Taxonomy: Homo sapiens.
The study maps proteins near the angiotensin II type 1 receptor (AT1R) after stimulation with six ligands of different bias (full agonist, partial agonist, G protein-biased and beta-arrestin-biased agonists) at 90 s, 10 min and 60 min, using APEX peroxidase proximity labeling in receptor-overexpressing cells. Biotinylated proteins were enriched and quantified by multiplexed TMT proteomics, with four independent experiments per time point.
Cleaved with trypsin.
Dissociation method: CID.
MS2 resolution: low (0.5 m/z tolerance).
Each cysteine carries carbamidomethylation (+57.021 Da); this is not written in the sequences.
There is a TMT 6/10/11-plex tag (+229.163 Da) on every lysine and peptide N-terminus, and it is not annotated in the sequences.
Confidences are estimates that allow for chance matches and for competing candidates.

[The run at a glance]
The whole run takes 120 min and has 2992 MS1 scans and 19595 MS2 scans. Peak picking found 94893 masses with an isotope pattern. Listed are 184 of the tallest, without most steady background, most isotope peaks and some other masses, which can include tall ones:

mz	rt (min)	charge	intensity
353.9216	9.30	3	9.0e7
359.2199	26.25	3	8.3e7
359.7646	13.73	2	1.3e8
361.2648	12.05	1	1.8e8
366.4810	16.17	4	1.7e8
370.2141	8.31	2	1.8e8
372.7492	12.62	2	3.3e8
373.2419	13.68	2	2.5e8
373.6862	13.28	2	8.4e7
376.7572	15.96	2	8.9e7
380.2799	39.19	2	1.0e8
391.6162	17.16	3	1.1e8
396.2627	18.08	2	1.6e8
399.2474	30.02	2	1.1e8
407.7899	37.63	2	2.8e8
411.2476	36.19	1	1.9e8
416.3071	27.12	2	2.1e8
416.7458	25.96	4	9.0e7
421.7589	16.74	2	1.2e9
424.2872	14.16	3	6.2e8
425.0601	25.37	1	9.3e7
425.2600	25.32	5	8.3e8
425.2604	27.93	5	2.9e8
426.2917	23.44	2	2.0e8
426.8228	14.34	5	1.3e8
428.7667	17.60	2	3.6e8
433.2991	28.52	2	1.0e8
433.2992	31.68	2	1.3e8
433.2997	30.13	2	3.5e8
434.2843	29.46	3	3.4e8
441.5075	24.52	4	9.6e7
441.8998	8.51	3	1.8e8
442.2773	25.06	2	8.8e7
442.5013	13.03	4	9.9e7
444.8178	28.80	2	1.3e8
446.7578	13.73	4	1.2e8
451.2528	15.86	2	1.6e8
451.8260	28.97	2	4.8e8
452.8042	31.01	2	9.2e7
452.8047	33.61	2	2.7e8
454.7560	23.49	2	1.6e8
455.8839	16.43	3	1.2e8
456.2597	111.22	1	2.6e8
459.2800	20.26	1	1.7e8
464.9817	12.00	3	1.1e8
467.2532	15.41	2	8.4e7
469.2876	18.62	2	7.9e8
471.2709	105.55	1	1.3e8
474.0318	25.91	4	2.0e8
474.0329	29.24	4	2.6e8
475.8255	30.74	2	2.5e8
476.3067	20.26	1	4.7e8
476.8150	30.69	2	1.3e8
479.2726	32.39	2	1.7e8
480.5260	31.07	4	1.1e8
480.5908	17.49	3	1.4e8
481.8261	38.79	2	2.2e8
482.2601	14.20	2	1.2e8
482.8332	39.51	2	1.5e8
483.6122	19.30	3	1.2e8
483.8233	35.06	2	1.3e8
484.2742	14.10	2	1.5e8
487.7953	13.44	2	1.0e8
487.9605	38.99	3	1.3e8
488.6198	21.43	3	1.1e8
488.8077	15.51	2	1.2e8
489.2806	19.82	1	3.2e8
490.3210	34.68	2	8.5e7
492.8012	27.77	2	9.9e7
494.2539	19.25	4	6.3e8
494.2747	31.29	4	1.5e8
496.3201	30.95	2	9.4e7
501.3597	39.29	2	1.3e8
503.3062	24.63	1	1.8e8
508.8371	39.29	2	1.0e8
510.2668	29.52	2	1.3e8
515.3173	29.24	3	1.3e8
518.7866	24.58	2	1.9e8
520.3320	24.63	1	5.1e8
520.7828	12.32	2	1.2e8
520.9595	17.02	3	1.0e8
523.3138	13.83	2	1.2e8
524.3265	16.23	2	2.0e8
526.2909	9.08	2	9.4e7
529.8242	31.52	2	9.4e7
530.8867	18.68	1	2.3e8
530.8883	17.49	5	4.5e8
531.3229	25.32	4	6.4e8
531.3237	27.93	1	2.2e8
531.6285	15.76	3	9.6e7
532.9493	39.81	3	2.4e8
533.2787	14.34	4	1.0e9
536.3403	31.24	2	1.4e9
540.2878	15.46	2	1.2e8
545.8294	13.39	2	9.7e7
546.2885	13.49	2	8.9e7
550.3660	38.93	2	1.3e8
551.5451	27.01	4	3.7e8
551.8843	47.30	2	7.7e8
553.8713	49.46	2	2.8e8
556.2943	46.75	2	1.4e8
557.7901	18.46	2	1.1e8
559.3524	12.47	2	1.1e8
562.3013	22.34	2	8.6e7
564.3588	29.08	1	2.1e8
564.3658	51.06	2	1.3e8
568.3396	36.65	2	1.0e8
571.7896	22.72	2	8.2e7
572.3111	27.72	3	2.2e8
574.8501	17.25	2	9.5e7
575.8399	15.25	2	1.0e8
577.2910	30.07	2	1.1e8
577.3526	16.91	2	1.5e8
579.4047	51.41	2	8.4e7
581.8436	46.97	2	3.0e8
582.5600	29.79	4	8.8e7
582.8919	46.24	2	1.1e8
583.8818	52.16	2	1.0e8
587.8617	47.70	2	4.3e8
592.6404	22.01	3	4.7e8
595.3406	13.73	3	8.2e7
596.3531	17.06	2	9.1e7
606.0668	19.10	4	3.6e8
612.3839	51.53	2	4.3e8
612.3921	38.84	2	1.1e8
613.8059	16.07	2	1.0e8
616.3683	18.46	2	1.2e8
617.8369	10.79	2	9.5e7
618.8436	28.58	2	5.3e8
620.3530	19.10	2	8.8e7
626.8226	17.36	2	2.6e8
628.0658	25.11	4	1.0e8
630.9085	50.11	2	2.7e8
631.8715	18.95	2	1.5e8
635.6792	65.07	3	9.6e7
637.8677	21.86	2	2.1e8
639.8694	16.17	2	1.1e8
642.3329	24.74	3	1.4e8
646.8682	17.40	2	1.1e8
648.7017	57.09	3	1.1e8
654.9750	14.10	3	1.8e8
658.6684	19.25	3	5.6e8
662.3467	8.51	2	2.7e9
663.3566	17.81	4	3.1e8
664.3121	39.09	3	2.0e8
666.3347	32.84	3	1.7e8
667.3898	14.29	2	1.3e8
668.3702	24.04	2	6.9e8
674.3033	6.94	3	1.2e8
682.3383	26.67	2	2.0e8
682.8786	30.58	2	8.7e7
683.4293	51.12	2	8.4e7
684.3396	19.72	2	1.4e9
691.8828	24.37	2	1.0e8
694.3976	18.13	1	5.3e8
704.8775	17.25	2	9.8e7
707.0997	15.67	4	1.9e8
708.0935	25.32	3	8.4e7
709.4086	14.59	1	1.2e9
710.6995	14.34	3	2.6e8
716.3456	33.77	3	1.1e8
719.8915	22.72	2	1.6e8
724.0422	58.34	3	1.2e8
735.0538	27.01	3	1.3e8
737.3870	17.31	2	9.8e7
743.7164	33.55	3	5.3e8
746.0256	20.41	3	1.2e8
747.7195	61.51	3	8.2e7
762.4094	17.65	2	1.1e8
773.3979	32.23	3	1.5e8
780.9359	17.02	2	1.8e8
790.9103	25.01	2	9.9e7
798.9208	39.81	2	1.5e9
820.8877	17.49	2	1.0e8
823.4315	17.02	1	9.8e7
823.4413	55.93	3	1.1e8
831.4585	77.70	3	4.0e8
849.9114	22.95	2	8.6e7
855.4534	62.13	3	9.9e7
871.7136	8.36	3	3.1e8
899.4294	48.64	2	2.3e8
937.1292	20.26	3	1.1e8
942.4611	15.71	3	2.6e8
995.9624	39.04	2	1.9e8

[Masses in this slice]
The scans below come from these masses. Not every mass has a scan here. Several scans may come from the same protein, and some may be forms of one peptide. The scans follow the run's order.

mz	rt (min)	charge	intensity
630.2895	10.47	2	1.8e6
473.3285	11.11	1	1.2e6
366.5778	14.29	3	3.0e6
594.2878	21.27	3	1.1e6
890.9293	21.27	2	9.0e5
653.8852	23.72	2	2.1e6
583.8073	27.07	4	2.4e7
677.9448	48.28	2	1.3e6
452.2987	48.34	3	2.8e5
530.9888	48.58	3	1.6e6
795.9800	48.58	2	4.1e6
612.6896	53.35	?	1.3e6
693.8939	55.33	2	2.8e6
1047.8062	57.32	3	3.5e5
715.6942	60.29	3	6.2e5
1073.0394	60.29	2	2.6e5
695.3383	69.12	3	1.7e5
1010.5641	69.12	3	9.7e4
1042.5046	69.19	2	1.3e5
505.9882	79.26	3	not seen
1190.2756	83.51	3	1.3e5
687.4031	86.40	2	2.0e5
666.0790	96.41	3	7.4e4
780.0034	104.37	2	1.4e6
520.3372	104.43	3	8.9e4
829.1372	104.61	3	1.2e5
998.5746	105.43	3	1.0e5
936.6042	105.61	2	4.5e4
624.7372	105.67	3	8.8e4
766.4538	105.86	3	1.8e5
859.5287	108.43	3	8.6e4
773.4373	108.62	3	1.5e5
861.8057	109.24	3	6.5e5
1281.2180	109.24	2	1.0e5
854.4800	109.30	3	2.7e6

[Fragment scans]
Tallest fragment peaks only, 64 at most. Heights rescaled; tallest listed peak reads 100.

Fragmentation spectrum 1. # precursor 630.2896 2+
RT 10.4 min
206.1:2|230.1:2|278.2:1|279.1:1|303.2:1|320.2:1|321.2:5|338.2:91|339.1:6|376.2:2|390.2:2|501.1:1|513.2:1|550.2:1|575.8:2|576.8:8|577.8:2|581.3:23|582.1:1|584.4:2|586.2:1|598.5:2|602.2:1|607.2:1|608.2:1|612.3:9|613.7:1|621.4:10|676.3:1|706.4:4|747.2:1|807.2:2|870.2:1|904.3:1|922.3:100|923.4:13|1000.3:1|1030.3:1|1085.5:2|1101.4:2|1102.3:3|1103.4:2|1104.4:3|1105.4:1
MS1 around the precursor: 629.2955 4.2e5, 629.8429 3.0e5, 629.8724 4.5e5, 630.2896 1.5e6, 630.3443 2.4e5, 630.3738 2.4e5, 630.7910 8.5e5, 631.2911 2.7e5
Annotated peaks: 338.2 = y2, 706.4 = b4, 922.3 = b6, 321.2 = y2-NH3, 621.4 = p-H2O^2+, 923.4 = b6 isotope
Plausible peptides:
1) CCGVTDYR, probability 99%
Protein: Tetraspanin-6 (TSPAN6, O43657)

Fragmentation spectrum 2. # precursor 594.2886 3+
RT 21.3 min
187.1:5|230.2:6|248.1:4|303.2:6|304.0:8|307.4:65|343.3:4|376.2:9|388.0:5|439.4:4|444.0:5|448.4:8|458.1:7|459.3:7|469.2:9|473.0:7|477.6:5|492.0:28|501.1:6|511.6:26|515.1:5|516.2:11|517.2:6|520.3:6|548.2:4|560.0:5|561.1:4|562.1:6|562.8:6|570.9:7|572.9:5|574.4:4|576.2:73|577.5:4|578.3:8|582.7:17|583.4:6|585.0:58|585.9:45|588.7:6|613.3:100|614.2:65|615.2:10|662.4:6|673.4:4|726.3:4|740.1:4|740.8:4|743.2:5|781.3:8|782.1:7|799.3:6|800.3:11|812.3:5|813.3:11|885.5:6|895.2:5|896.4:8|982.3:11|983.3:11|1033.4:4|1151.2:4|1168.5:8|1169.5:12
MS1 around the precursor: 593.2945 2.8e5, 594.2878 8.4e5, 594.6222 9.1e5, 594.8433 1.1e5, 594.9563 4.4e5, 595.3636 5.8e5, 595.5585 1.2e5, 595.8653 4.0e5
Annotated peaks: 303.2 = y2, 516.2 = y5, 613.3 = y6, 307.4 = y6^2+, 799.3 = y8, 343.3 = b1, 781.3 = b4, 982.3 = b7, 520.3 = b8^2+, 1168.5 = b9, 585.0 = b9^2+, 576.2 = b9-H2O^2+, 511.6 = b8-H2O^2+ or b8-NH3^2+
Plausible peptides:
1) LDYCGGSGEPGGVQR, probability 99%
Protein: SH2 domain-containing adapter protein B (SHB, Q15464)

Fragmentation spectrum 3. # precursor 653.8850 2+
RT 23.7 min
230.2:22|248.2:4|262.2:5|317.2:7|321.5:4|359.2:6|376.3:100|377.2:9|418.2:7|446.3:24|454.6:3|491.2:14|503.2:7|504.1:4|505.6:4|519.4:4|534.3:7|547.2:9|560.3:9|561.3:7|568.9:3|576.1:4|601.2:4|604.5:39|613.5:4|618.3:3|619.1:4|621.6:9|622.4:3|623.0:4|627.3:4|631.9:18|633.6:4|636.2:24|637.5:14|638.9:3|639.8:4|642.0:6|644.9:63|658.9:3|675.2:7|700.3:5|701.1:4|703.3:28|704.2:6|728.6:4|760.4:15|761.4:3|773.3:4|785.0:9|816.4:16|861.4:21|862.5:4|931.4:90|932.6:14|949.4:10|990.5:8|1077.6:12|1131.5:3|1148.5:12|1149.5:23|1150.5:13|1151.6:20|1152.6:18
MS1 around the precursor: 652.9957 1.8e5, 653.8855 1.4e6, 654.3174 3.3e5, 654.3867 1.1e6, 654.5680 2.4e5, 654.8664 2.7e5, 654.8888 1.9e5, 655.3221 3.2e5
Annotated peaks: 376.3 = y1, 491.2 = y2, 604.5 = y3, 760.4 = y5, 861.4 = y6, 990.5 = y7, 317.2 = b1, 446.3 = b2, 547.2 = b3, 816.4 = b6, 931.4 = b7, 359.2 = y1-NH3, 418.2 = a2, 703.3 = b5 or y4, 644.9 = p-H2O^2+, 377.2 = y1 isotope, 761.4 = y5 isotope, 862.5 = y6 isotope, 932.6 = b7 isotope
Plausible peptides:
1) SETGVLDK, probability 99%
Protein: Volume-regulated anion channel subunit LRRC8A (LRRC8A, Q8IWT6)

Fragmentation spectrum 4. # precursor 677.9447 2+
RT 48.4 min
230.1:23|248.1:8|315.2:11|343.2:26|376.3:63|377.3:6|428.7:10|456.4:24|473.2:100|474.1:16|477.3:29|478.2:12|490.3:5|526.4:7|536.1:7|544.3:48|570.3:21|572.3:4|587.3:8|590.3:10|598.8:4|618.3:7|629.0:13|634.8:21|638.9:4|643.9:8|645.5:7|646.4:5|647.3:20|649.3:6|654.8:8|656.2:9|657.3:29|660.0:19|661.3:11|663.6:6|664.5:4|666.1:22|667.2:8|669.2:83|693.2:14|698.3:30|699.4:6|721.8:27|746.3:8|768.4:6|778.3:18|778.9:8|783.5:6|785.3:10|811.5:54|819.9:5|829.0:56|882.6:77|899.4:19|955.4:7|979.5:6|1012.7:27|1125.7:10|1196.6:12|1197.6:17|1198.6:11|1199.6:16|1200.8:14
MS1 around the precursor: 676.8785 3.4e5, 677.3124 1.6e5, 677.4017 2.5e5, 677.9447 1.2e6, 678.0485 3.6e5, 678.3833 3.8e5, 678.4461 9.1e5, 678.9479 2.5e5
Annotated peaks: 376.3 = y1, 473.2 = y2, 544.3 = y3, 657.3 = y4, 785.3 = y5, 899.4 = y6, 1012.7 = y7, 343.2 = b1, 456.4 = b2, 570.3 = b3, 698.3 = b4, 811.5 = b5, 882.6 = b6, 979.5 = b7, 526.4 = y3-H2O, 768.4 = y5-NH3, 315.2 = a1, 783.5 = a5, 669.2 = p-H2O^2+, 377.3 = y1 isotope, 474.1 = y2 isotope, 699.4 = b4 isotope
Plausible peptides:
1) LLNQIAPK, probability 99%
Protein: Plastin-3 (PLS3, P13797) (or a close relative)

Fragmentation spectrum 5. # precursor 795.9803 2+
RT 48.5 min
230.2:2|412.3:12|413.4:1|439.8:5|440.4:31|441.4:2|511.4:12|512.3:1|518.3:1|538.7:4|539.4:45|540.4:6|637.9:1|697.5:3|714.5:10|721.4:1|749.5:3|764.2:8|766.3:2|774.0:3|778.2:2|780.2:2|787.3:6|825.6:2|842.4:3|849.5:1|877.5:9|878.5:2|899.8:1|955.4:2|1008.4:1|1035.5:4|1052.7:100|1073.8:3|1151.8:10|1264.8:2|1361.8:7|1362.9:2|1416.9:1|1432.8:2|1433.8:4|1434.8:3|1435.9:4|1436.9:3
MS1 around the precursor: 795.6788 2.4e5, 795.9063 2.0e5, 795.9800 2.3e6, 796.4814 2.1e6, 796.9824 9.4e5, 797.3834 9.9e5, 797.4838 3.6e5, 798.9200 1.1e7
Annotated peaks: 518.3 = y4, 714.5 = y6, 842.4 = y7, 1052.7 = y9, 1151.8 = y10, 1264.8 = y11, 440.4 = b2, 539.4 = b3, 749.5 = b5, 877.5 = b6, 1073.8 = b8, 1416.9 = b11, 697.5 = y6-NH3, 1035.5 = y9-NH3, 412.3 = a2, 511.4 = a3, 787.3 = p-H2O^2+, 441.4 = b2 isotope, 540.4 = b3 isotope, 878.5 = b6 isotope
Plausible peptides:
1) PLVPLQPVTQNR, probability 99%
Protein: Plakophilin-2 (PKP2, Q99959)

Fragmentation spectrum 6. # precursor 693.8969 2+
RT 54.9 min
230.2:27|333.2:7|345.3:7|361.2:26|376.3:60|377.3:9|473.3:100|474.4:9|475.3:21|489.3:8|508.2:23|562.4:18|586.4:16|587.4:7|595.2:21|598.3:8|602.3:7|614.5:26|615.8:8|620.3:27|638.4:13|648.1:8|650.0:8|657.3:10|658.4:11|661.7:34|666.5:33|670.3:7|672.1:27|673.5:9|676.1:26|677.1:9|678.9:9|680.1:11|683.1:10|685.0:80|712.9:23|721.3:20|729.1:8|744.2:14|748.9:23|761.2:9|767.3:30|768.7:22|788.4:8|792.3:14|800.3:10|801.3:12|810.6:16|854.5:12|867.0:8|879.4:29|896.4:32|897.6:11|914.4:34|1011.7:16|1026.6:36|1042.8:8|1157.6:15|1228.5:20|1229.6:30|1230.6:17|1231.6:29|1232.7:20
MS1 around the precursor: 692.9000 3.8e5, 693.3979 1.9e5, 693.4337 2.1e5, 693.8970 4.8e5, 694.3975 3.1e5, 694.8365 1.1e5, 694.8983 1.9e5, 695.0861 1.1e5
Annotated peaks: 376.3 = y1, 473.3 = y2, 620.3 = y3, 721.3 = y4, 792.3 = y5, 879.4 = y6, 1026.6 = y7, 508.2 = b2, 595.2 = b3, 767.3 = b5, 914.4 = b6, 602.3 = y3-H2O, 896.4 = b6-H2O, 333.2 = a1, 361.2 = b1 or y4^2+, 685.0 = p-H2O^2+, 377.3 = y1 isotope, 474.4 = y2 isotope, 897.6 = b6-H2O isotope
Plausible peptides:
1) MFSATFPK, probability 99%
Protein: ATP-dependent RNA helicase DDX3X (DDX3X, O00571) (or a close relative)

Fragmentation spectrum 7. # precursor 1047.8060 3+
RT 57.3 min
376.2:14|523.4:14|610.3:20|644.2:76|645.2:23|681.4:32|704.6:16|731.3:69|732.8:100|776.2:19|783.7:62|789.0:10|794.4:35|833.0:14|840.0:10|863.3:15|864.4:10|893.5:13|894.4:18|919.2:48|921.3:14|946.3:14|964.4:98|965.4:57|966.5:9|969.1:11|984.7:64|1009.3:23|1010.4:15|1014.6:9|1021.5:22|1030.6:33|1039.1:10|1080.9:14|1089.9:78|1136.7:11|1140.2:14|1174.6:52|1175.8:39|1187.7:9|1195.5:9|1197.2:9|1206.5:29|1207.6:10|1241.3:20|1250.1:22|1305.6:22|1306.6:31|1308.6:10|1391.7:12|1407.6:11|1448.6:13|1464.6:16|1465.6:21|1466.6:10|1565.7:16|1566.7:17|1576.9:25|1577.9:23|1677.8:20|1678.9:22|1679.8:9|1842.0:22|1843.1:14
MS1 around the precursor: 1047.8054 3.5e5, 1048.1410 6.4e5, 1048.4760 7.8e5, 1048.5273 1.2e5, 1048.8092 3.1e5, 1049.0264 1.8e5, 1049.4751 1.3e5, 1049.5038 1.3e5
Annotated peaks: 644.2 = y5, 731.3 = y6, 894.4 = y7, 1009.3 = y8, 1195.5 = y10, 1407.6 = y12, 1464.6 = y13, 732.8 = y13^2+, 1565.7 = y14, 783.7 = y14^2+, 833.0 = y15^2+, 919.2 = y17^2+, 984.7 = y18^2+, 1089.9 = y20^2+, 1140.2 = y21^2+, 776.2 = b5, 863.3 = b6, 964.4 = b7, 1174.6 = b9, 1305.6 = b10, 789.0 = b13^2+, 1677.8 = b14, 1206.5 = b21^2+, 946.3 = b7-H2O, 1197.2 = b21-H2O^2+, 1080.9 = y20-NH3^2+ or y20-H2O^2+, 645.2 = y5 isotope, 864.4 = b6 isotope, 965.4 = b7 isotope, 1010.4 = y8 isotope, 1566.7 = y14 isotope, 1678.9 = b14 isotope
Plausible peptides:
1) MSAQESTPIMN(+0.98)GVTGPDGEDYSPWADR, probability 90%
Protein: BAR/IMD domain-containing adapter protein 2 (BAIAP2, Q9UQB8)

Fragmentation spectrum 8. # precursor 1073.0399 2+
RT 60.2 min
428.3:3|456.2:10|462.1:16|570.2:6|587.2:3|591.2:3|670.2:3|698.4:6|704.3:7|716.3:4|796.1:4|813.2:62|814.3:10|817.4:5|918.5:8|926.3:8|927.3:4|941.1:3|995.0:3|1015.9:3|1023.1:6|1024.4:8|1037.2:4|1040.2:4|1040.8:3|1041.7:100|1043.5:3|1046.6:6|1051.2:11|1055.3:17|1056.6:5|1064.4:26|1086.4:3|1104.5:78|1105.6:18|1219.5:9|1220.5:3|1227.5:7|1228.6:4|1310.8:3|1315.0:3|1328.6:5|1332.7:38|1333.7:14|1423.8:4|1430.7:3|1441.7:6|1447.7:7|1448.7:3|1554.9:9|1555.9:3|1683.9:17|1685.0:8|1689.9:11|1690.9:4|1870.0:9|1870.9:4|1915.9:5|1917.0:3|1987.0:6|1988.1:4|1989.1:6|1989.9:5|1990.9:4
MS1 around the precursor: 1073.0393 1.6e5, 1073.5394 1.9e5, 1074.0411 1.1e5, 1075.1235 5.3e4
Annotated peaks: 462.1 = y4, 591.2 = y5, 704.3 = y6, 817.4 = y7, 918.5 = y8, 1104.5 = y9, 1219.5 = y10, 1332.7 = y11, 1447.7 = y12, 1689.9 = y14, 456.2 = b2, 570.2 = b3, 698.4 = b4, 813.2 = b5, 926.3 = b6, 1041.7 = b7, 1227.5 = b8, 1328.6 = b9, 1441.7 = b10, 1554.9 = b11, 1683.9 = b12, 1870.0 = b14, 1086.4 = y9-H2O, 1430.7 = y12-NH3, 1024.4 = b7-NH3, 1423.8 = b10-H2O, 428.3 = a2, 670.2 = a4, 814.3 = b5 isotope, 927.3 = b6 isotope, 1105.6 = y9 isotope, 1220.5 = y10 isotope, 1228.6 = b8 isotope, 1333.7 = y11 isotope, 1448.7 = y12 isotope, 1555.9 = b11 isotope, 1685.0 = b12 isotope, 1690.9 = y14 isotope, 1870.9 = b14 isotope
Plausible peptides:
1) PENQDIDWTLLEGETR, probability 99%
Protein: Plastin-3 (PLS3, P13797)

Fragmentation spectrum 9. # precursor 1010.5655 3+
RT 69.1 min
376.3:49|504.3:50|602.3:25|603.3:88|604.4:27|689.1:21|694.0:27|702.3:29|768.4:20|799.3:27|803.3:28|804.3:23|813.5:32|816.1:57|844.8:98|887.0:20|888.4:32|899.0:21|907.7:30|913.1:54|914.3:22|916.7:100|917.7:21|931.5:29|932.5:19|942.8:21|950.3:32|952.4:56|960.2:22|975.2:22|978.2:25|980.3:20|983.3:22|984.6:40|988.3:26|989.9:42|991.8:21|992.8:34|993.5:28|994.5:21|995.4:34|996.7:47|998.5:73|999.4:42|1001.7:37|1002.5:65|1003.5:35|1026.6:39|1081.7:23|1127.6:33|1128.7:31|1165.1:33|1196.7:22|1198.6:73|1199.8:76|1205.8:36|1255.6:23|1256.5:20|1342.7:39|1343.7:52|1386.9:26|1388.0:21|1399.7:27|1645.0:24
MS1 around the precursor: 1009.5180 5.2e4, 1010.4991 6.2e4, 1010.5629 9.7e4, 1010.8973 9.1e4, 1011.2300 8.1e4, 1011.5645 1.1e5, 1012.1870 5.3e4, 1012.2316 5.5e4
Annotated peaks: 376.3 = y1, 504.3 = y2, 603.3 = y3, 702.3 = y4, 931.5 = y6, 1002.5 = y7, 1386.9 = y11, 694.0 = y11^2+, 816.1 = y13^2+, 844.8 = y14^2+, 888.4 = y15^2+, 916.7 = y16^2+, 952.4 = y17^2+, 1026.6 = b8, 1127.6 = b9, 1198.6 = b10, 1255.6 = b11, 1342.7 = b12, 1399.7 = b13, 993.5 = y18-H2O^2+, 813.5 = b15-H2O^2+, 604.4 = y3 isotope, 932.5 = y6 isotope, 1003.5 = y7 isotope, 1256.5 = b11 isotope, 1388.0 = y11 isotope
Plausible peptides:
1) SLGALQNLTAGSGPM(+15.99)PTSVAQTVVQK, probability 95%
2) SLGALQNLTAGSGP(+15.99)MPTSVAQTVVQK, probability 5%
Protein: Plakophilin-2 (PKP2, Q99959)

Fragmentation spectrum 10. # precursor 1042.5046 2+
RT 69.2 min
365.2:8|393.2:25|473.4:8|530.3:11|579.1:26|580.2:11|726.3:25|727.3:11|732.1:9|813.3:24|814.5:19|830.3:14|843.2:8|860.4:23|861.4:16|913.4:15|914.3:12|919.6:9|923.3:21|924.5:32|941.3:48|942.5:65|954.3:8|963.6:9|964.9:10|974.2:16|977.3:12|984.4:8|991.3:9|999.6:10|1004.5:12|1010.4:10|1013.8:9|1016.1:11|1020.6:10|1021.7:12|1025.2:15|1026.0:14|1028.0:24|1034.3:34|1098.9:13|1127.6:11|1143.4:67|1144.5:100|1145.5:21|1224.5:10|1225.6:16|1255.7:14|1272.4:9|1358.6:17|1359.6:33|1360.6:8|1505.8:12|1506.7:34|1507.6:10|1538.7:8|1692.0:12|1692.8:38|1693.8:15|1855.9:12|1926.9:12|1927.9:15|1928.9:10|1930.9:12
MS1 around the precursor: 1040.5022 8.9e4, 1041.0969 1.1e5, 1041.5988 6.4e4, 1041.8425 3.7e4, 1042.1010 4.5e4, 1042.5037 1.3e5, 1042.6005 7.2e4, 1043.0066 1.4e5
Annotated peaks: 860.4 = y6, 1143.4 = y9, 1358.6 = y11, 393.2 = b1, 579.1 = b2, 726.3 = b3, 813.3 = b4, 941.3 = b5, 1224.5 = b8, 923.3 = b5-H2O, 924.5 = b5-NH3, 365.2 = a1, 913.4 = a5, 1010.4 = a6, 1034.3 = p-NH3^2+, 580.2 = b2 isotope, 727.3 = b3 isotope, 861.4 = y6 isotope
Plausible peptides:
1) YWFSQPGEQGQWWR, probability 99%
Protein: Lipase maturation factor 2 (LMF2, Q9BU23)

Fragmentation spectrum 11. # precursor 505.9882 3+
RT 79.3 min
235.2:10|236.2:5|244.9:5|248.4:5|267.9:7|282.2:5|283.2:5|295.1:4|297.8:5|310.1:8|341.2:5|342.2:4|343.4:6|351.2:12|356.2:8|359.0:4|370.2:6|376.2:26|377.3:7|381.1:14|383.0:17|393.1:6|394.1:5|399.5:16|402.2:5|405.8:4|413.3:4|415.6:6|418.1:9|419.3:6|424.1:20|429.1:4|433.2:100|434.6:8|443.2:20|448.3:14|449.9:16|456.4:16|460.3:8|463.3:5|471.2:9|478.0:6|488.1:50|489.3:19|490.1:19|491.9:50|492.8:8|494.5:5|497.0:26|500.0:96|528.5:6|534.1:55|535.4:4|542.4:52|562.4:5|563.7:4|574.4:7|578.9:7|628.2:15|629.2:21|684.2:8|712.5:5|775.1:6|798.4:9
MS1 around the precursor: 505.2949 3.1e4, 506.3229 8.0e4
Annotated peaks: 376.2 = y1, 433.2 = y2, 534.1 = y3, 399.5 = b5^2+, 491.9 = b7^2+, 542.4 = b8^2+, 351.2 = y5-H2O^2+, 456.4 = b6^2+ or b2, 500.0 = p-H2O^3+, 377.3 = y1 isotope
Plausible peptides:
1) LLDLLNATGK, probability 98%
Protein: ATP-dependent RNA helicase DDX3X (DDX3X, O00571)

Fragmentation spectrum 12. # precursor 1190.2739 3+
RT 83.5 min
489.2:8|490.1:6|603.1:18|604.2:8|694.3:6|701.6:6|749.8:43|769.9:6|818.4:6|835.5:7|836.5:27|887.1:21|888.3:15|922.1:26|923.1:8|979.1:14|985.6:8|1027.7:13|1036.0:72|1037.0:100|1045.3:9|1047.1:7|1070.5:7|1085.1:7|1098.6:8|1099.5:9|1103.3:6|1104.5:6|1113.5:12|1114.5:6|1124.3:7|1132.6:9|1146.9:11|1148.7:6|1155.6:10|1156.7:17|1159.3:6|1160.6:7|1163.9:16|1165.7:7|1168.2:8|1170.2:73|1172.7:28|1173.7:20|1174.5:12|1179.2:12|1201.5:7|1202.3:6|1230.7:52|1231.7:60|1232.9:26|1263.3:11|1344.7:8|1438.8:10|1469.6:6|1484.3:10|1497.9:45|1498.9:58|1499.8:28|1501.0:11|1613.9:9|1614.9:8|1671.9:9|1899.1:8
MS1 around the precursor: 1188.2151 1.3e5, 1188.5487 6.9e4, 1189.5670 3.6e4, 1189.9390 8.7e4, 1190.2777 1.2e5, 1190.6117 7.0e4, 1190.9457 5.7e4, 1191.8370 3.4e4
Annotated peaks: 489.2 = y2, 701.6 = y4, 1230.7 = y9, 1497.9 = y12, 749.8 = y12^2+, 1070.5 = y27^3+, 603.1 = b3, 1113.5 = b7, 922.1 = b14^2+, 1036.0 = b16^2+, 1160.6 = b19-H2O^2+, 604.2 = b3 isotope, 1114.5 = b7 isotope
Plausible peptides:
1) EEDFHPELESLDGDLDPGLPSTEDVILK picked at isotope +1, probability 90%
Protein: ARF GTPase-activating protein GIT1 (GIT1, Q9Y2X7)

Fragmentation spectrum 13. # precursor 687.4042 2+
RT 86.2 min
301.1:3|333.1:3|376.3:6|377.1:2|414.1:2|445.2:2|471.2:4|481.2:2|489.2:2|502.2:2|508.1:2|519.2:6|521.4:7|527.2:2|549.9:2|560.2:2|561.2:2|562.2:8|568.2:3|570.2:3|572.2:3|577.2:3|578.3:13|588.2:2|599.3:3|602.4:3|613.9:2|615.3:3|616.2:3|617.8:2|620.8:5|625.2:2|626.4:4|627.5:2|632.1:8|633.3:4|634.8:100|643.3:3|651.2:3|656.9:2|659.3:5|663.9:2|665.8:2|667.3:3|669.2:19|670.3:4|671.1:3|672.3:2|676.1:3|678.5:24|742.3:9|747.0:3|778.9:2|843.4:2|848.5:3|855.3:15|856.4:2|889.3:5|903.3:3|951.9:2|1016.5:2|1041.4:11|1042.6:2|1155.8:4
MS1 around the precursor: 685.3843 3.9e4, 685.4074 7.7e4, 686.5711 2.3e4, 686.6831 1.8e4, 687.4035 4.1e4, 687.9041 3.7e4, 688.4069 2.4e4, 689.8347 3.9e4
Annotated peaks: 333.1 = y3, 519.2 = y4, 632.1 = y5, 903.3 = y8, 471.2 = b2, 572.2 = b3, 742.3 = b5, 855.3 = b6, 1041.4 = b7, 502.2 = y4-NH3, 678.5 = p-H2O^2+, 633.3 = y5 isotope, 856.4 = b6 isotope
Plausible peptides:
1) QITGLLWNLS, probability 99%
Protein: a variant or close relative of Plakophilin-2 (PKP2, Q99959)

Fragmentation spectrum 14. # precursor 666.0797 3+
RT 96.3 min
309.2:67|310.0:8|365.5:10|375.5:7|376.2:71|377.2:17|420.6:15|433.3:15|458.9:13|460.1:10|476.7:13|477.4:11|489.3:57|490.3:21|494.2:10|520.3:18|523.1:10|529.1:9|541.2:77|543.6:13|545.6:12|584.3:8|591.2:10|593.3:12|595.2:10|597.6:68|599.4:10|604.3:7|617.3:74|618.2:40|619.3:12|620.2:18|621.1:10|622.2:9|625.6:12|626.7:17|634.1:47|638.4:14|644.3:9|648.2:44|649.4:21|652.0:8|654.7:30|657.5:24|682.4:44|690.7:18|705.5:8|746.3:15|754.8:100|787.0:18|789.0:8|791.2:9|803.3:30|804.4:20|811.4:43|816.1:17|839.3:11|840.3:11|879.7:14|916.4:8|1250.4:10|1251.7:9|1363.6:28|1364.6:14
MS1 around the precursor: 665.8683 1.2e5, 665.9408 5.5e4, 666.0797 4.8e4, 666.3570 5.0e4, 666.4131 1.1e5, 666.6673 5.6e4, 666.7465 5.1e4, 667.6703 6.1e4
Annotated peaks: 376.2 = y1, 489.3 = y2, 746.3 = y4, 803.3 = y5, 916.4 = y6, 458.9 = y6^2+, 541.2 = b3, 839.3 = b6, 476.7 = b7^2+, 597.6 = b9^2+, 754.8 = b12^2+, 811.4 = b13^2+, 523.1 = y7^2+ or b3-H2O, 377.2 = y1 isotope, 490.3 = y2 isotope, 804.4 = y5 isotope
Plausible peptides:
1) TPLQGILQLGQELK, probability 99%
Protein: Huntingtin-interacting protein 1-related protein (HIP1R, O75146)

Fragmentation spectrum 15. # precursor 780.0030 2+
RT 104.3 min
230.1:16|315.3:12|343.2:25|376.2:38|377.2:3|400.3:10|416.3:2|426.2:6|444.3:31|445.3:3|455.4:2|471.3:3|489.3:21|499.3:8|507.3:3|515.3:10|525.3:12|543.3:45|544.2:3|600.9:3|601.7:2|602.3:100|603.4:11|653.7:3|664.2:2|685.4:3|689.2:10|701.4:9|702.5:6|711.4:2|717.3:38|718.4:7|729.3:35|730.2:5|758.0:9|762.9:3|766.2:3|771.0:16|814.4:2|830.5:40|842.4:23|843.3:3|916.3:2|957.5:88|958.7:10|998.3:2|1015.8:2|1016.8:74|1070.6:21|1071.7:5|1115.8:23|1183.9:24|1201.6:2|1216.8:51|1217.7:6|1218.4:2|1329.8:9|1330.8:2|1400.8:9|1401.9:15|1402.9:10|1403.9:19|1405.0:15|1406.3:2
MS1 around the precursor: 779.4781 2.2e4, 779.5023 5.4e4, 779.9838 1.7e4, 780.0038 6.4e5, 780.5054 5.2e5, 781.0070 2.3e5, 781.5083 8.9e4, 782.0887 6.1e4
Annotated peaks: 376.2 = y1, 489.3 = y2, 602.3 = y3, 717.3 = y4, 830.5 = y5, 1016.8 = y6, 1115.8 = y7, 1216.8 = y8, 343.2 = b1, 444.3 = b2, 543.3 = b3, 729.3 = b4, 842.4 = b5, 957.5 = b6, 1070.6 = b7, 471.3 = y2-H2O, 426.2 = b2-H2O, 525.3 = b3-H2O, 711.4 = b4-H2O, 315.3 = a1, 416.3 = a2, 515.3 = a3, 701.4 = a4, 814.4 = a5, 771.0 = p-H2O^2+, 377.2 = y1 isotope, 445.3 = b2 isotope, 544.2 = b3 isotope, 603.4 = y3 isotope, 718.4 = y4 isotope, 730.2 = b4 isotope, 843.3 = b5 isotope, 1071.7 = b7 isotope, 1217.7 = y8 isotope
Plausible peptides:
1) ITVWLDLLK, probability 99%
Protein: FERM, ARHGEF and pleckstrin domain-containing protein 1 (FARP1, Q9Y4F1)

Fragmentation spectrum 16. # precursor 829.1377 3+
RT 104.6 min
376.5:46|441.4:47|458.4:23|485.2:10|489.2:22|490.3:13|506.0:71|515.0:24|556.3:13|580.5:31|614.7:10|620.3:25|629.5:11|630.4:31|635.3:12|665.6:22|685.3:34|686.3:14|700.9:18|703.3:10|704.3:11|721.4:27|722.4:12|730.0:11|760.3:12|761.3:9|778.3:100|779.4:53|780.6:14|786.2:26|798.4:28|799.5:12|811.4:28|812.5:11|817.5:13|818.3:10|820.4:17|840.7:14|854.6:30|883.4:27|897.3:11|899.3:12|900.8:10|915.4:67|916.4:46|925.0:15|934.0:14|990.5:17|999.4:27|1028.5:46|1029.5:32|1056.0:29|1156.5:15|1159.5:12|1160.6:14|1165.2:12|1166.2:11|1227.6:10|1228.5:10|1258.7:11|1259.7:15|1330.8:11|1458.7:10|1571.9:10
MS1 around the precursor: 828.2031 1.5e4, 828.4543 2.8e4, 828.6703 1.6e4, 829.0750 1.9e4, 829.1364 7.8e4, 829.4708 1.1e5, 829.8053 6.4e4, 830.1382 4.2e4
Annotated peaks: 489.2 = y2, 620.3 = y3, 721.4 = y4, 778.3 = y5, 915.4 = y6, 458.4 = y6^2+, 1156.5 = y8, 1227.6 = y9, 614.7 = y9^2+, 900.8 = y14^2+, 485.2 = b3, 556.3 = b4, 685.3 = b5, 798.4 = b6, 1159.5 = b9, 580.5 = b9^2+, 1258.7 = b10, 665.6 = b11^2+, 786.2 = b13^2+, 854.6 = b14^2+, 883.4 = b15^2+, 999.4 = b17^2+, 1056.0 = b18^2+, 704.3 = y4-NH3, 1028.5 = y7 or b8, 686.3 = b5 isotope, 722.4 = y4 isotope, 779.4 = y5 isotope, 799.5 = b6 isotope, 916.4 = y6 isotope, 1228.5 = y9 isotope
Plausible peptides:
1) AALAEITEMVAQLHGTMIK, probability 99%
Protein: FERM, ARHGEF and pleckstrin domain-containing protein 1 (FARP1, Q9Y4F1)

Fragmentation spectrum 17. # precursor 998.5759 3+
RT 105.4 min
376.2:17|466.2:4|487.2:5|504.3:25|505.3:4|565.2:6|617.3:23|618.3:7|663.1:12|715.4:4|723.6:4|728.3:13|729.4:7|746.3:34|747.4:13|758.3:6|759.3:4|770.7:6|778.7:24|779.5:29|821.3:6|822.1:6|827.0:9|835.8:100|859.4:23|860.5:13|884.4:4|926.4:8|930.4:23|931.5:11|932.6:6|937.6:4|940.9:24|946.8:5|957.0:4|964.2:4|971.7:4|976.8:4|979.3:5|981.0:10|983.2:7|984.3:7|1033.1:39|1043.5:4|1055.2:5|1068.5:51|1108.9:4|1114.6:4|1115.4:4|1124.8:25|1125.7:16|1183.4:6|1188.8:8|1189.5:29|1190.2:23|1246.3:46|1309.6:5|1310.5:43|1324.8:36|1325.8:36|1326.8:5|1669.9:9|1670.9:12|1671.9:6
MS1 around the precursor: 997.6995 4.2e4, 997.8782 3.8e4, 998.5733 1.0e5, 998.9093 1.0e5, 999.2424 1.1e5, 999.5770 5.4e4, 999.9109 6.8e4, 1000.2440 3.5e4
Annotated peaks: 376.2 = y1, 504.3 = y2, 617.3 = y3, 746.3 = y4, 859.4 = y5, 930.4 = y6, 1114.6 = y8, 1324.8 = y10, 663.1 = y10^2+, 466.2 = b2, 565.2 = b3, 728.3 = b4, 926.4 = b6, 778.7 = b11^2+, 1669.9 = b12, 835.8 = b12^2+, 884.4 = b13^2+, 940.9 = b14^2+, 1068.5 = b17^2+, 1189.5 = b19^2+, 1309.6 = b21^2+, 487.2 = y2-NH3, 1124.8 = b18^2+ or y18-H2O^2+, 505.3 = y2 isotope, 618.3 = y3 isotope, 747.4 = y4 isotope, 860.5 = y5 isotope, 931.5 = y6 isotope, 1325.8 = y10 isotope
Plausible peptides:
1) HVVYPTAWMNQLPLLAAIEIQK, probability 99%
Protein: Biotinidase (BTD, P43251)

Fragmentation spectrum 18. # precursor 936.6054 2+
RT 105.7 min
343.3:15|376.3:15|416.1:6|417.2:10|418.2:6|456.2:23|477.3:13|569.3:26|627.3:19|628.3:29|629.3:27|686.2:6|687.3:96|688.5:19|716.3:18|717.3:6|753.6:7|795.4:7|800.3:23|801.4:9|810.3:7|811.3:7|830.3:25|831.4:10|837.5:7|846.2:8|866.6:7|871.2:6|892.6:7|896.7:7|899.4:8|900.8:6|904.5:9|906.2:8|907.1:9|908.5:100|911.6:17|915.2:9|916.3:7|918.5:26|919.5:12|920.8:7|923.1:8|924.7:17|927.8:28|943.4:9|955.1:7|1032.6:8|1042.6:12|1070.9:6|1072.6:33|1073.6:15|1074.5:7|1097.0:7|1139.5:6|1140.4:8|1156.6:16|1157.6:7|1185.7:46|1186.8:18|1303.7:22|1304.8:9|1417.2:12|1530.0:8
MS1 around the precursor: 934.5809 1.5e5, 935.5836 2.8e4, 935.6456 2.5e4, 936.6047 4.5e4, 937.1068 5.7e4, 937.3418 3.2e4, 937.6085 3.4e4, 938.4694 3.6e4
Annotated peaks: 376.3 = y1, 477.3 = y2, 687.3 = y4, 800.3 = y5, 1042.6 = y7, 1156.6 = y8, 1303.7 = y9, 1530.0 = y11, 343.3 = b1, 456.2 = b2, 569.3 = b3, 716.3 = b4, 830.3 = b5, 943.4 = b6, 1072.6 = b7, 1185.7 = b8, 1139.5 = y8-NH3, 927.8 = p-H2O^2+, 717.3 = b4 isotope, 801.4 = y5 isotope, 831.4 = b5 isotope, 1073.6 = b7 isotope, 1157.6 = y8 isotope, 1186.8 = b8 isotope, 1304.8 = y9 isotope
Plausible peptides:
1) ILIFNIEIPITK, probability 99%
Protein: HBS1-like protein (HBS1L, Q9Y450)

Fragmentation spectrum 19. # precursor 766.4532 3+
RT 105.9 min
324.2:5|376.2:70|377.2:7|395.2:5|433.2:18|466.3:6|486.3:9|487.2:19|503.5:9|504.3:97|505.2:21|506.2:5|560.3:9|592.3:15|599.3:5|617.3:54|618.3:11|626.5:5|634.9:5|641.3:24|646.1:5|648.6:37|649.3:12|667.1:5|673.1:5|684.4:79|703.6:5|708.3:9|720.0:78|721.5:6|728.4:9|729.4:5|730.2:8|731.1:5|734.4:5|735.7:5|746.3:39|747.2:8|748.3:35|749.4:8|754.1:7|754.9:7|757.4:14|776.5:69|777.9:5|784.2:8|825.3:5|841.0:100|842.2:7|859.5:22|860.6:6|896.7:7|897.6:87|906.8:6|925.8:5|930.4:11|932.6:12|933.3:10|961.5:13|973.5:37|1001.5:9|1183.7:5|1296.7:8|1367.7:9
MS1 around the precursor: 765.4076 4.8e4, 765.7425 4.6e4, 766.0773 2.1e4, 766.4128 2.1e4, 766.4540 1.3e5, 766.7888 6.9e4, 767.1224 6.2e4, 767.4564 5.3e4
Compared with scan 17, this peptide measures about 696.37 Da lighter. Recurring here: scan 17's y1, y2, y3, y4, y5 and y6. Shifted by that mass, divided by the ion's charge: scan 17's b12 to 973.5 (b6 here), b14^2+ to 592.3 (b8^2+ here), b21^2+ to 961.5 (b15^2+ here).
Annotated peaks: 376.2 = y1, 504.3 = y2, 617.3 = y3, 746.3 = y4, 859.5 = y5, 930.4 = y6, 1001.5 = y7, 487.2 = b2, 973.5 = b6, 1183.7 = b8, 592.3 = b8^2+, 1296.7 = b9, 648.6 = b9^2+, 1367.7 = b10, 684.4 = b10^2+, 776.5 = b12^2+, 897.6 = b14^2+, 961.5 = b15^2+, 486.3 = y2-H2O, 599.3 = y3-H2O, 728.4 = y4-H2O, 841.0 = b13^2+ or y13^2+, 377.2 = y1 isotope, 505.2 = y2 isotope, 747.2 = y4 isotope, 860.6 = y5 isotope
Plausible peptides:
1) AWMNQLPLLAAIEIQK, probability 99%
Protein: Biotinidase (BTD, P43251)

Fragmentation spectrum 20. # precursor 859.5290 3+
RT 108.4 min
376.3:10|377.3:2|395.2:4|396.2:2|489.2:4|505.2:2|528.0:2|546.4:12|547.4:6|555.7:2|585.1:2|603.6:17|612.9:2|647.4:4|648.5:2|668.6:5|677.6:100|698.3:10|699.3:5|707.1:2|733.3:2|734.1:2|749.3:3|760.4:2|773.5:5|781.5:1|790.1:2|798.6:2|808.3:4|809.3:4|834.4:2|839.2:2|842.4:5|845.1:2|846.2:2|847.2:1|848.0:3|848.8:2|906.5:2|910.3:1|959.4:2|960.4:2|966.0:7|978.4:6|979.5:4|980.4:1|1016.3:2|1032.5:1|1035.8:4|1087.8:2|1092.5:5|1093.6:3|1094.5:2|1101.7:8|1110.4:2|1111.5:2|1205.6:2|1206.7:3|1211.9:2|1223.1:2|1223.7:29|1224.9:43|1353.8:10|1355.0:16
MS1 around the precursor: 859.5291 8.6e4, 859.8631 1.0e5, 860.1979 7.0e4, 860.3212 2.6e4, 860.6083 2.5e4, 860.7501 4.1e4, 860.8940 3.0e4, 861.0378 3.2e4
Annotated peaks: 376.3 = y1, 489.2 = y2, 546.4 = y3, 647.4 = y4, 760.4 = y5, 1353.8 = y11, 677.6 = y11^2+, 698.3 = b4, 1223.7 = b9, 845.1 = b14^2+, 1205.6 = b9-H2O, 1035.8 = b18-H2O^2+, 377.3 = y1 isotope, 547.4 = y3 isotope, 648.5 = y4 isotope, 699.3 = b4 isotope
Plausible peptides:
1) LELIPDVTIPPSIAQLTGLK, probability 99%
Protein: Volume-regulated anion channel subunit LRRC8A (LRRC8A, Q8IWT6)

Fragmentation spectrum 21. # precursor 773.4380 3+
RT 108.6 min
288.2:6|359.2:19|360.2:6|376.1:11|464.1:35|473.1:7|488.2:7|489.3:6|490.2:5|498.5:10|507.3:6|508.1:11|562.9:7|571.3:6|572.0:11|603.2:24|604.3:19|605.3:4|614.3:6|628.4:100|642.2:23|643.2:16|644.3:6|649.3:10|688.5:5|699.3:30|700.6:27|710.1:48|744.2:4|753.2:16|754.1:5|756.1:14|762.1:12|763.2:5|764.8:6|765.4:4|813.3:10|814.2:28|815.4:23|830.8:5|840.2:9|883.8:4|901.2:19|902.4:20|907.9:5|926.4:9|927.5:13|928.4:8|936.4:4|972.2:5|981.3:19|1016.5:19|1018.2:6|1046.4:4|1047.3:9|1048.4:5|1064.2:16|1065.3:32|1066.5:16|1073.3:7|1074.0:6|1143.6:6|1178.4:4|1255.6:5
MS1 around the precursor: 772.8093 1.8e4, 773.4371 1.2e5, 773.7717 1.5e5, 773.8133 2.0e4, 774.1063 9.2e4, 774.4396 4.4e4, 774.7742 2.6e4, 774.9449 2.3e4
Annotated peaks: 288.2 = y2, 359.2 = y3, 488.2 = y4, 642.2 = y6, 699.3 = y7, 814.2 = y8, 901.2 = y9, 1064.2 = y10, 603.2 = b3, 813.3 = b5, 926.4 = b6, 628.4 = b9^2+, 1016.5 = b17^2+, 1046.4 = y10-H2O, 700.6 = b10-H2O^2+ or b4, 753.2 = y14^2+ or b11^2+, 360.2 = y3 isotope
Plausible peptides:
1) FLLPILSQIYSDGPGEALR, probability 99%
Protein: ATP-dependent RNA helicase DDX3X (DDX3X, O00571)

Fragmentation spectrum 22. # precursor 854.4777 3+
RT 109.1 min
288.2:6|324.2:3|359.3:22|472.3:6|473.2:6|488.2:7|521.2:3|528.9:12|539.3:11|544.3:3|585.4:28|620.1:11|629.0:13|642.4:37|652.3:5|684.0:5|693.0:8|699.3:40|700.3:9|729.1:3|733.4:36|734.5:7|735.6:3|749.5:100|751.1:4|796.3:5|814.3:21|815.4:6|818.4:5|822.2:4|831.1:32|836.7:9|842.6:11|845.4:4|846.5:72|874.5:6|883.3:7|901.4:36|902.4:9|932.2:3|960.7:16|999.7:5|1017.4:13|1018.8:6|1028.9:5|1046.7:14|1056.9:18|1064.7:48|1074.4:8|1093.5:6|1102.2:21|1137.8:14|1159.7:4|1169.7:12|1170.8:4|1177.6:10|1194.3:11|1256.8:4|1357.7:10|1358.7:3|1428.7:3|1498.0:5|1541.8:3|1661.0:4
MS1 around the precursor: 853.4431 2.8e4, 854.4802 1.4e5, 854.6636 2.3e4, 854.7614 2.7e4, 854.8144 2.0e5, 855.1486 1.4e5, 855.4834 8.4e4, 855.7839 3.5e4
Against scan 21, this peptide measures about 243.12 Da heavier. Recurring here: that scan's y2, y3, y4, y6, y7, y8, y9 and y10. Moved by the same mass, divided by the ion's charge: that scan's b3 to 846.5 (b6 here), b6 to 1169.7 (b9 here), b9^2+ to 749.5 (b12^2+ here), b17^2+ to 1137.8 (b20^2+ here).
Annotated peaks: 288.2 = y2, 359.3 = y3, 488.2 = y4, 642.4 = y6, 699.3 = y7, 814.3 = y8, 901.4 = y9, 1064.7 = y10, 1177.6 = y11, 620.1 = b4, 733.4 = b5, 846.5 = b6, 528.9 = b8^2+, 1169.7 = b9, 585.4 = b9^2+, 1256.8 = b10, 629.0 = b10^2+, 693.0 = b11^2+, 1498.0 = b12, 749.5 = b12^2+, 1661.0 = b13, 831.1 = b13^2+, 874.5 = b14^2+, 932.2 = b15^2+, 960.7 = b16^2+, 1102.2 = b19^2+, 1137.8 = b20^2+, 1194.3 = b21^2+, 883.3 = y9-H2O, 684.0 = b11-H2O^2+, 822.2 = b13-H2O^2+, 700.3 = y7 isotope, 734.5 = b5 isotope, 815.4 = y8 isotope, 902.4 = y9 isotope, 1170.8 = b9 isotope
Plausible peptides:
1) TAAFLLPILSQIYSDGPGEALR, probability 99%
Protein: ATP-dependent RNA helicase DDX3X (DDX3X, O00571)

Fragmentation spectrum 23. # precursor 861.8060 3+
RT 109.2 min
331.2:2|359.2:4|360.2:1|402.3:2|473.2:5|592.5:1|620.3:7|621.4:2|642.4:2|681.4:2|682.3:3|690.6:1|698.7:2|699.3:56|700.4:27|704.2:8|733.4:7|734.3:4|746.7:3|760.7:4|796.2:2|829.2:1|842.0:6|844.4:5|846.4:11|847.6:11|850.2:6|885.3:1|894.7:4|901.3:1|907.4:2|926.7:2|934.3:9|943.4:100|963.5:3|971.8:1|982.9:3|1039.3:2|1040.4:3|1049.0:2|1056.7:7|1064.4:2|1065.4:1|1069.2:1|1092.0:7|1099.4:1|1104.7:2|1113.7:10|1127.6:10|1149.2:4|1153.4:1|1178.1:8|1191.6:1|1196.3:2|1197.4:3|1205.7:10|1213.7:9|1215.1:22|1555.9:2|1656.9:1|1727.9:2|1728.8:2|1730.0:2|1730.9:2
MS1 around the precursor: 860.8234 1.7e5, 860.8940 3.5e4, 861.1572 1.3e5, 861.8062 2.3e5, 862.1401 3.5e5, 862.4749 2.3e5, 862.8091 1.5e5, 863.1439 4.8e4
Annotated peaks: nothing assigned
Plausible peptides: no confident match

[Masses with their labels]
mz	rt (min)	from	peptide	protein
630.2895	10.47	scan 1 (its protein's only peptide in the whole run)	CCGVTDYR	TSPAN6 (rests on one peptide)
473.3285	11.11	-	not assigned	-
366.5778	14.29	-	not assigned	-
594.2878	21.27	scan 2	LDYCGGSGEPGGVQR	SHB
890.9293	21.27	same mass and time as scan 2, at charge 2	LDYCGGSGEPGGVQR	SHB
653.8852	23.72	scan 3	SETGVLDK	LRRC8A
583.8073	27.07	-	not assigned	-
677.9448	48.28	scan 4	LLNQIAPK	PLS3 (or a close relative)
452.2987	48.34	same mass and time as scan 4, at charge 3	LLNQIAPK	PLS3 (or a close relative)
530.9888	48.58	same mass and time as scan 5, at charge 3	PLVPLQPVTQNR	PKP2
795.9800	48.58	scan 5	PLVPLQPVTQNR	PKP2
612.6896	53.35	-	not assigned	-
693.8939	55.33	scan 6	MFSATFPK	DDX3X (or a close relative)
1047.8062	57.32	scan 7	MSAQESTPIMN(+0.98)GVTGPDGEDYSPWADR	BAIAP2
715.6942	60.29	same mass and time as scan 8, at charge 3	PENQDIDWTLLEGETR	PLS3
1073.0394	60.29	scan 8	PENQDIDWTLLEGETR	PLS3
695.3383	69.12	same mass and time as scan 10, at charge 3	YWFSQPGEQGQWWR	LMF2
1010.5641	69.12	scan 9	SLGALQNLTAGSGPM(+15.99)PTSVAQTVVQK (site uncertain)	PKP2
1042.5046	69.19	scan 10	YWFSQPGEQGQWWR	LMF2
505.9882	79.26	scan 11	LLDLLNATGK	DDX3X
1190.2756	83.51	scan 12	EEDFHPELESLDGDLDPGLPSTEDVILK picked at isotope +1	GIT1
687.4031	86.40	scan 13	QITGLLWNLS	a variant or close relative of PKP2
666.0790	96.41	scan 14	TPLQGILQLGQELK	HIP1R
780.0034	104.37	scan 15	ITVWLDLLK	FARP1
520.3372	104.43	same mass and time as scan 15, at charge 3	ITVWLDLLK	FARP1
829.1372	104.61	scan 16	AALAEITEMVAQLHGTMIK	FARP1
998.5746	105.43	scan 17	HVVYPTAWMNQLPLLAAIEIQK	BTD
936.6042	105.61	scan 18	ILIFNIEIPITK	HBS1L
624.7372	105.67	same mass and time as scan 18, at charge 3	ILIFNIEIPITK	HBS1L
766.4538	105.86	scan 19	AWMNQLPLLAAIEIQK	BTD
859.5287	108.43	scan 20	LELIPDVTIPPSIAQLTGLK	LRRC8A
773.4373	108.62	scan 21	FLLPILSQIYSDGPGEALR	DDX3X
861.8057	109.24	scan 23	not assigned	-
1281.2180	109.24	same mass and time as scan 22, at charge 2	TAAFLLPILSQIYSDGPGEALR	DDX3X
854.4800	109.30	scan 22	TAAFLLPILSQIYSDGPGEALR	DDX3X

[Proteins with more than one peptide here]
- Scans 3 and 20: 2 peptides of Volume-regulated anion channel subunit LRRC8A (LRRC8A, Q8IWT6). These scans cover residues 227-234 and 453-472 of its 810 residues.
- Scans 4 and 8: 2 peptides of Plastin-3 (PLS3, P13797). These scans cover residues 305-312 and 383-398 of its 630 residues. 1 of the peptides could also come from a close relative.
- Scans 5, 9 and 13: 3 peptides of Plakophilin-2 (PKP2, Q99959) or of its close relatives.
- Scans 6, 11, 21 and 22: 4 peptides of ATP-dependent RNA helicase DDX3X (DDX3X, O00571). These scans cover residues 231-252, 380-387 and 431-440 of its 662 residues. 1 of the peptides could also come from a close relative.
- Scans 15 and 16: 2 peptides of FERM, ARHGEF and pleckstrin domain-containing protein 1 (FARP1, Q9Y4F1). These scans cover residues 91-99 and 715-733 of its 1045 residues.
- Scans 17 and 19: 2 peptides of Biotinidase (BTD, P43251). These scans cover residues 265-286 of its 543 residues.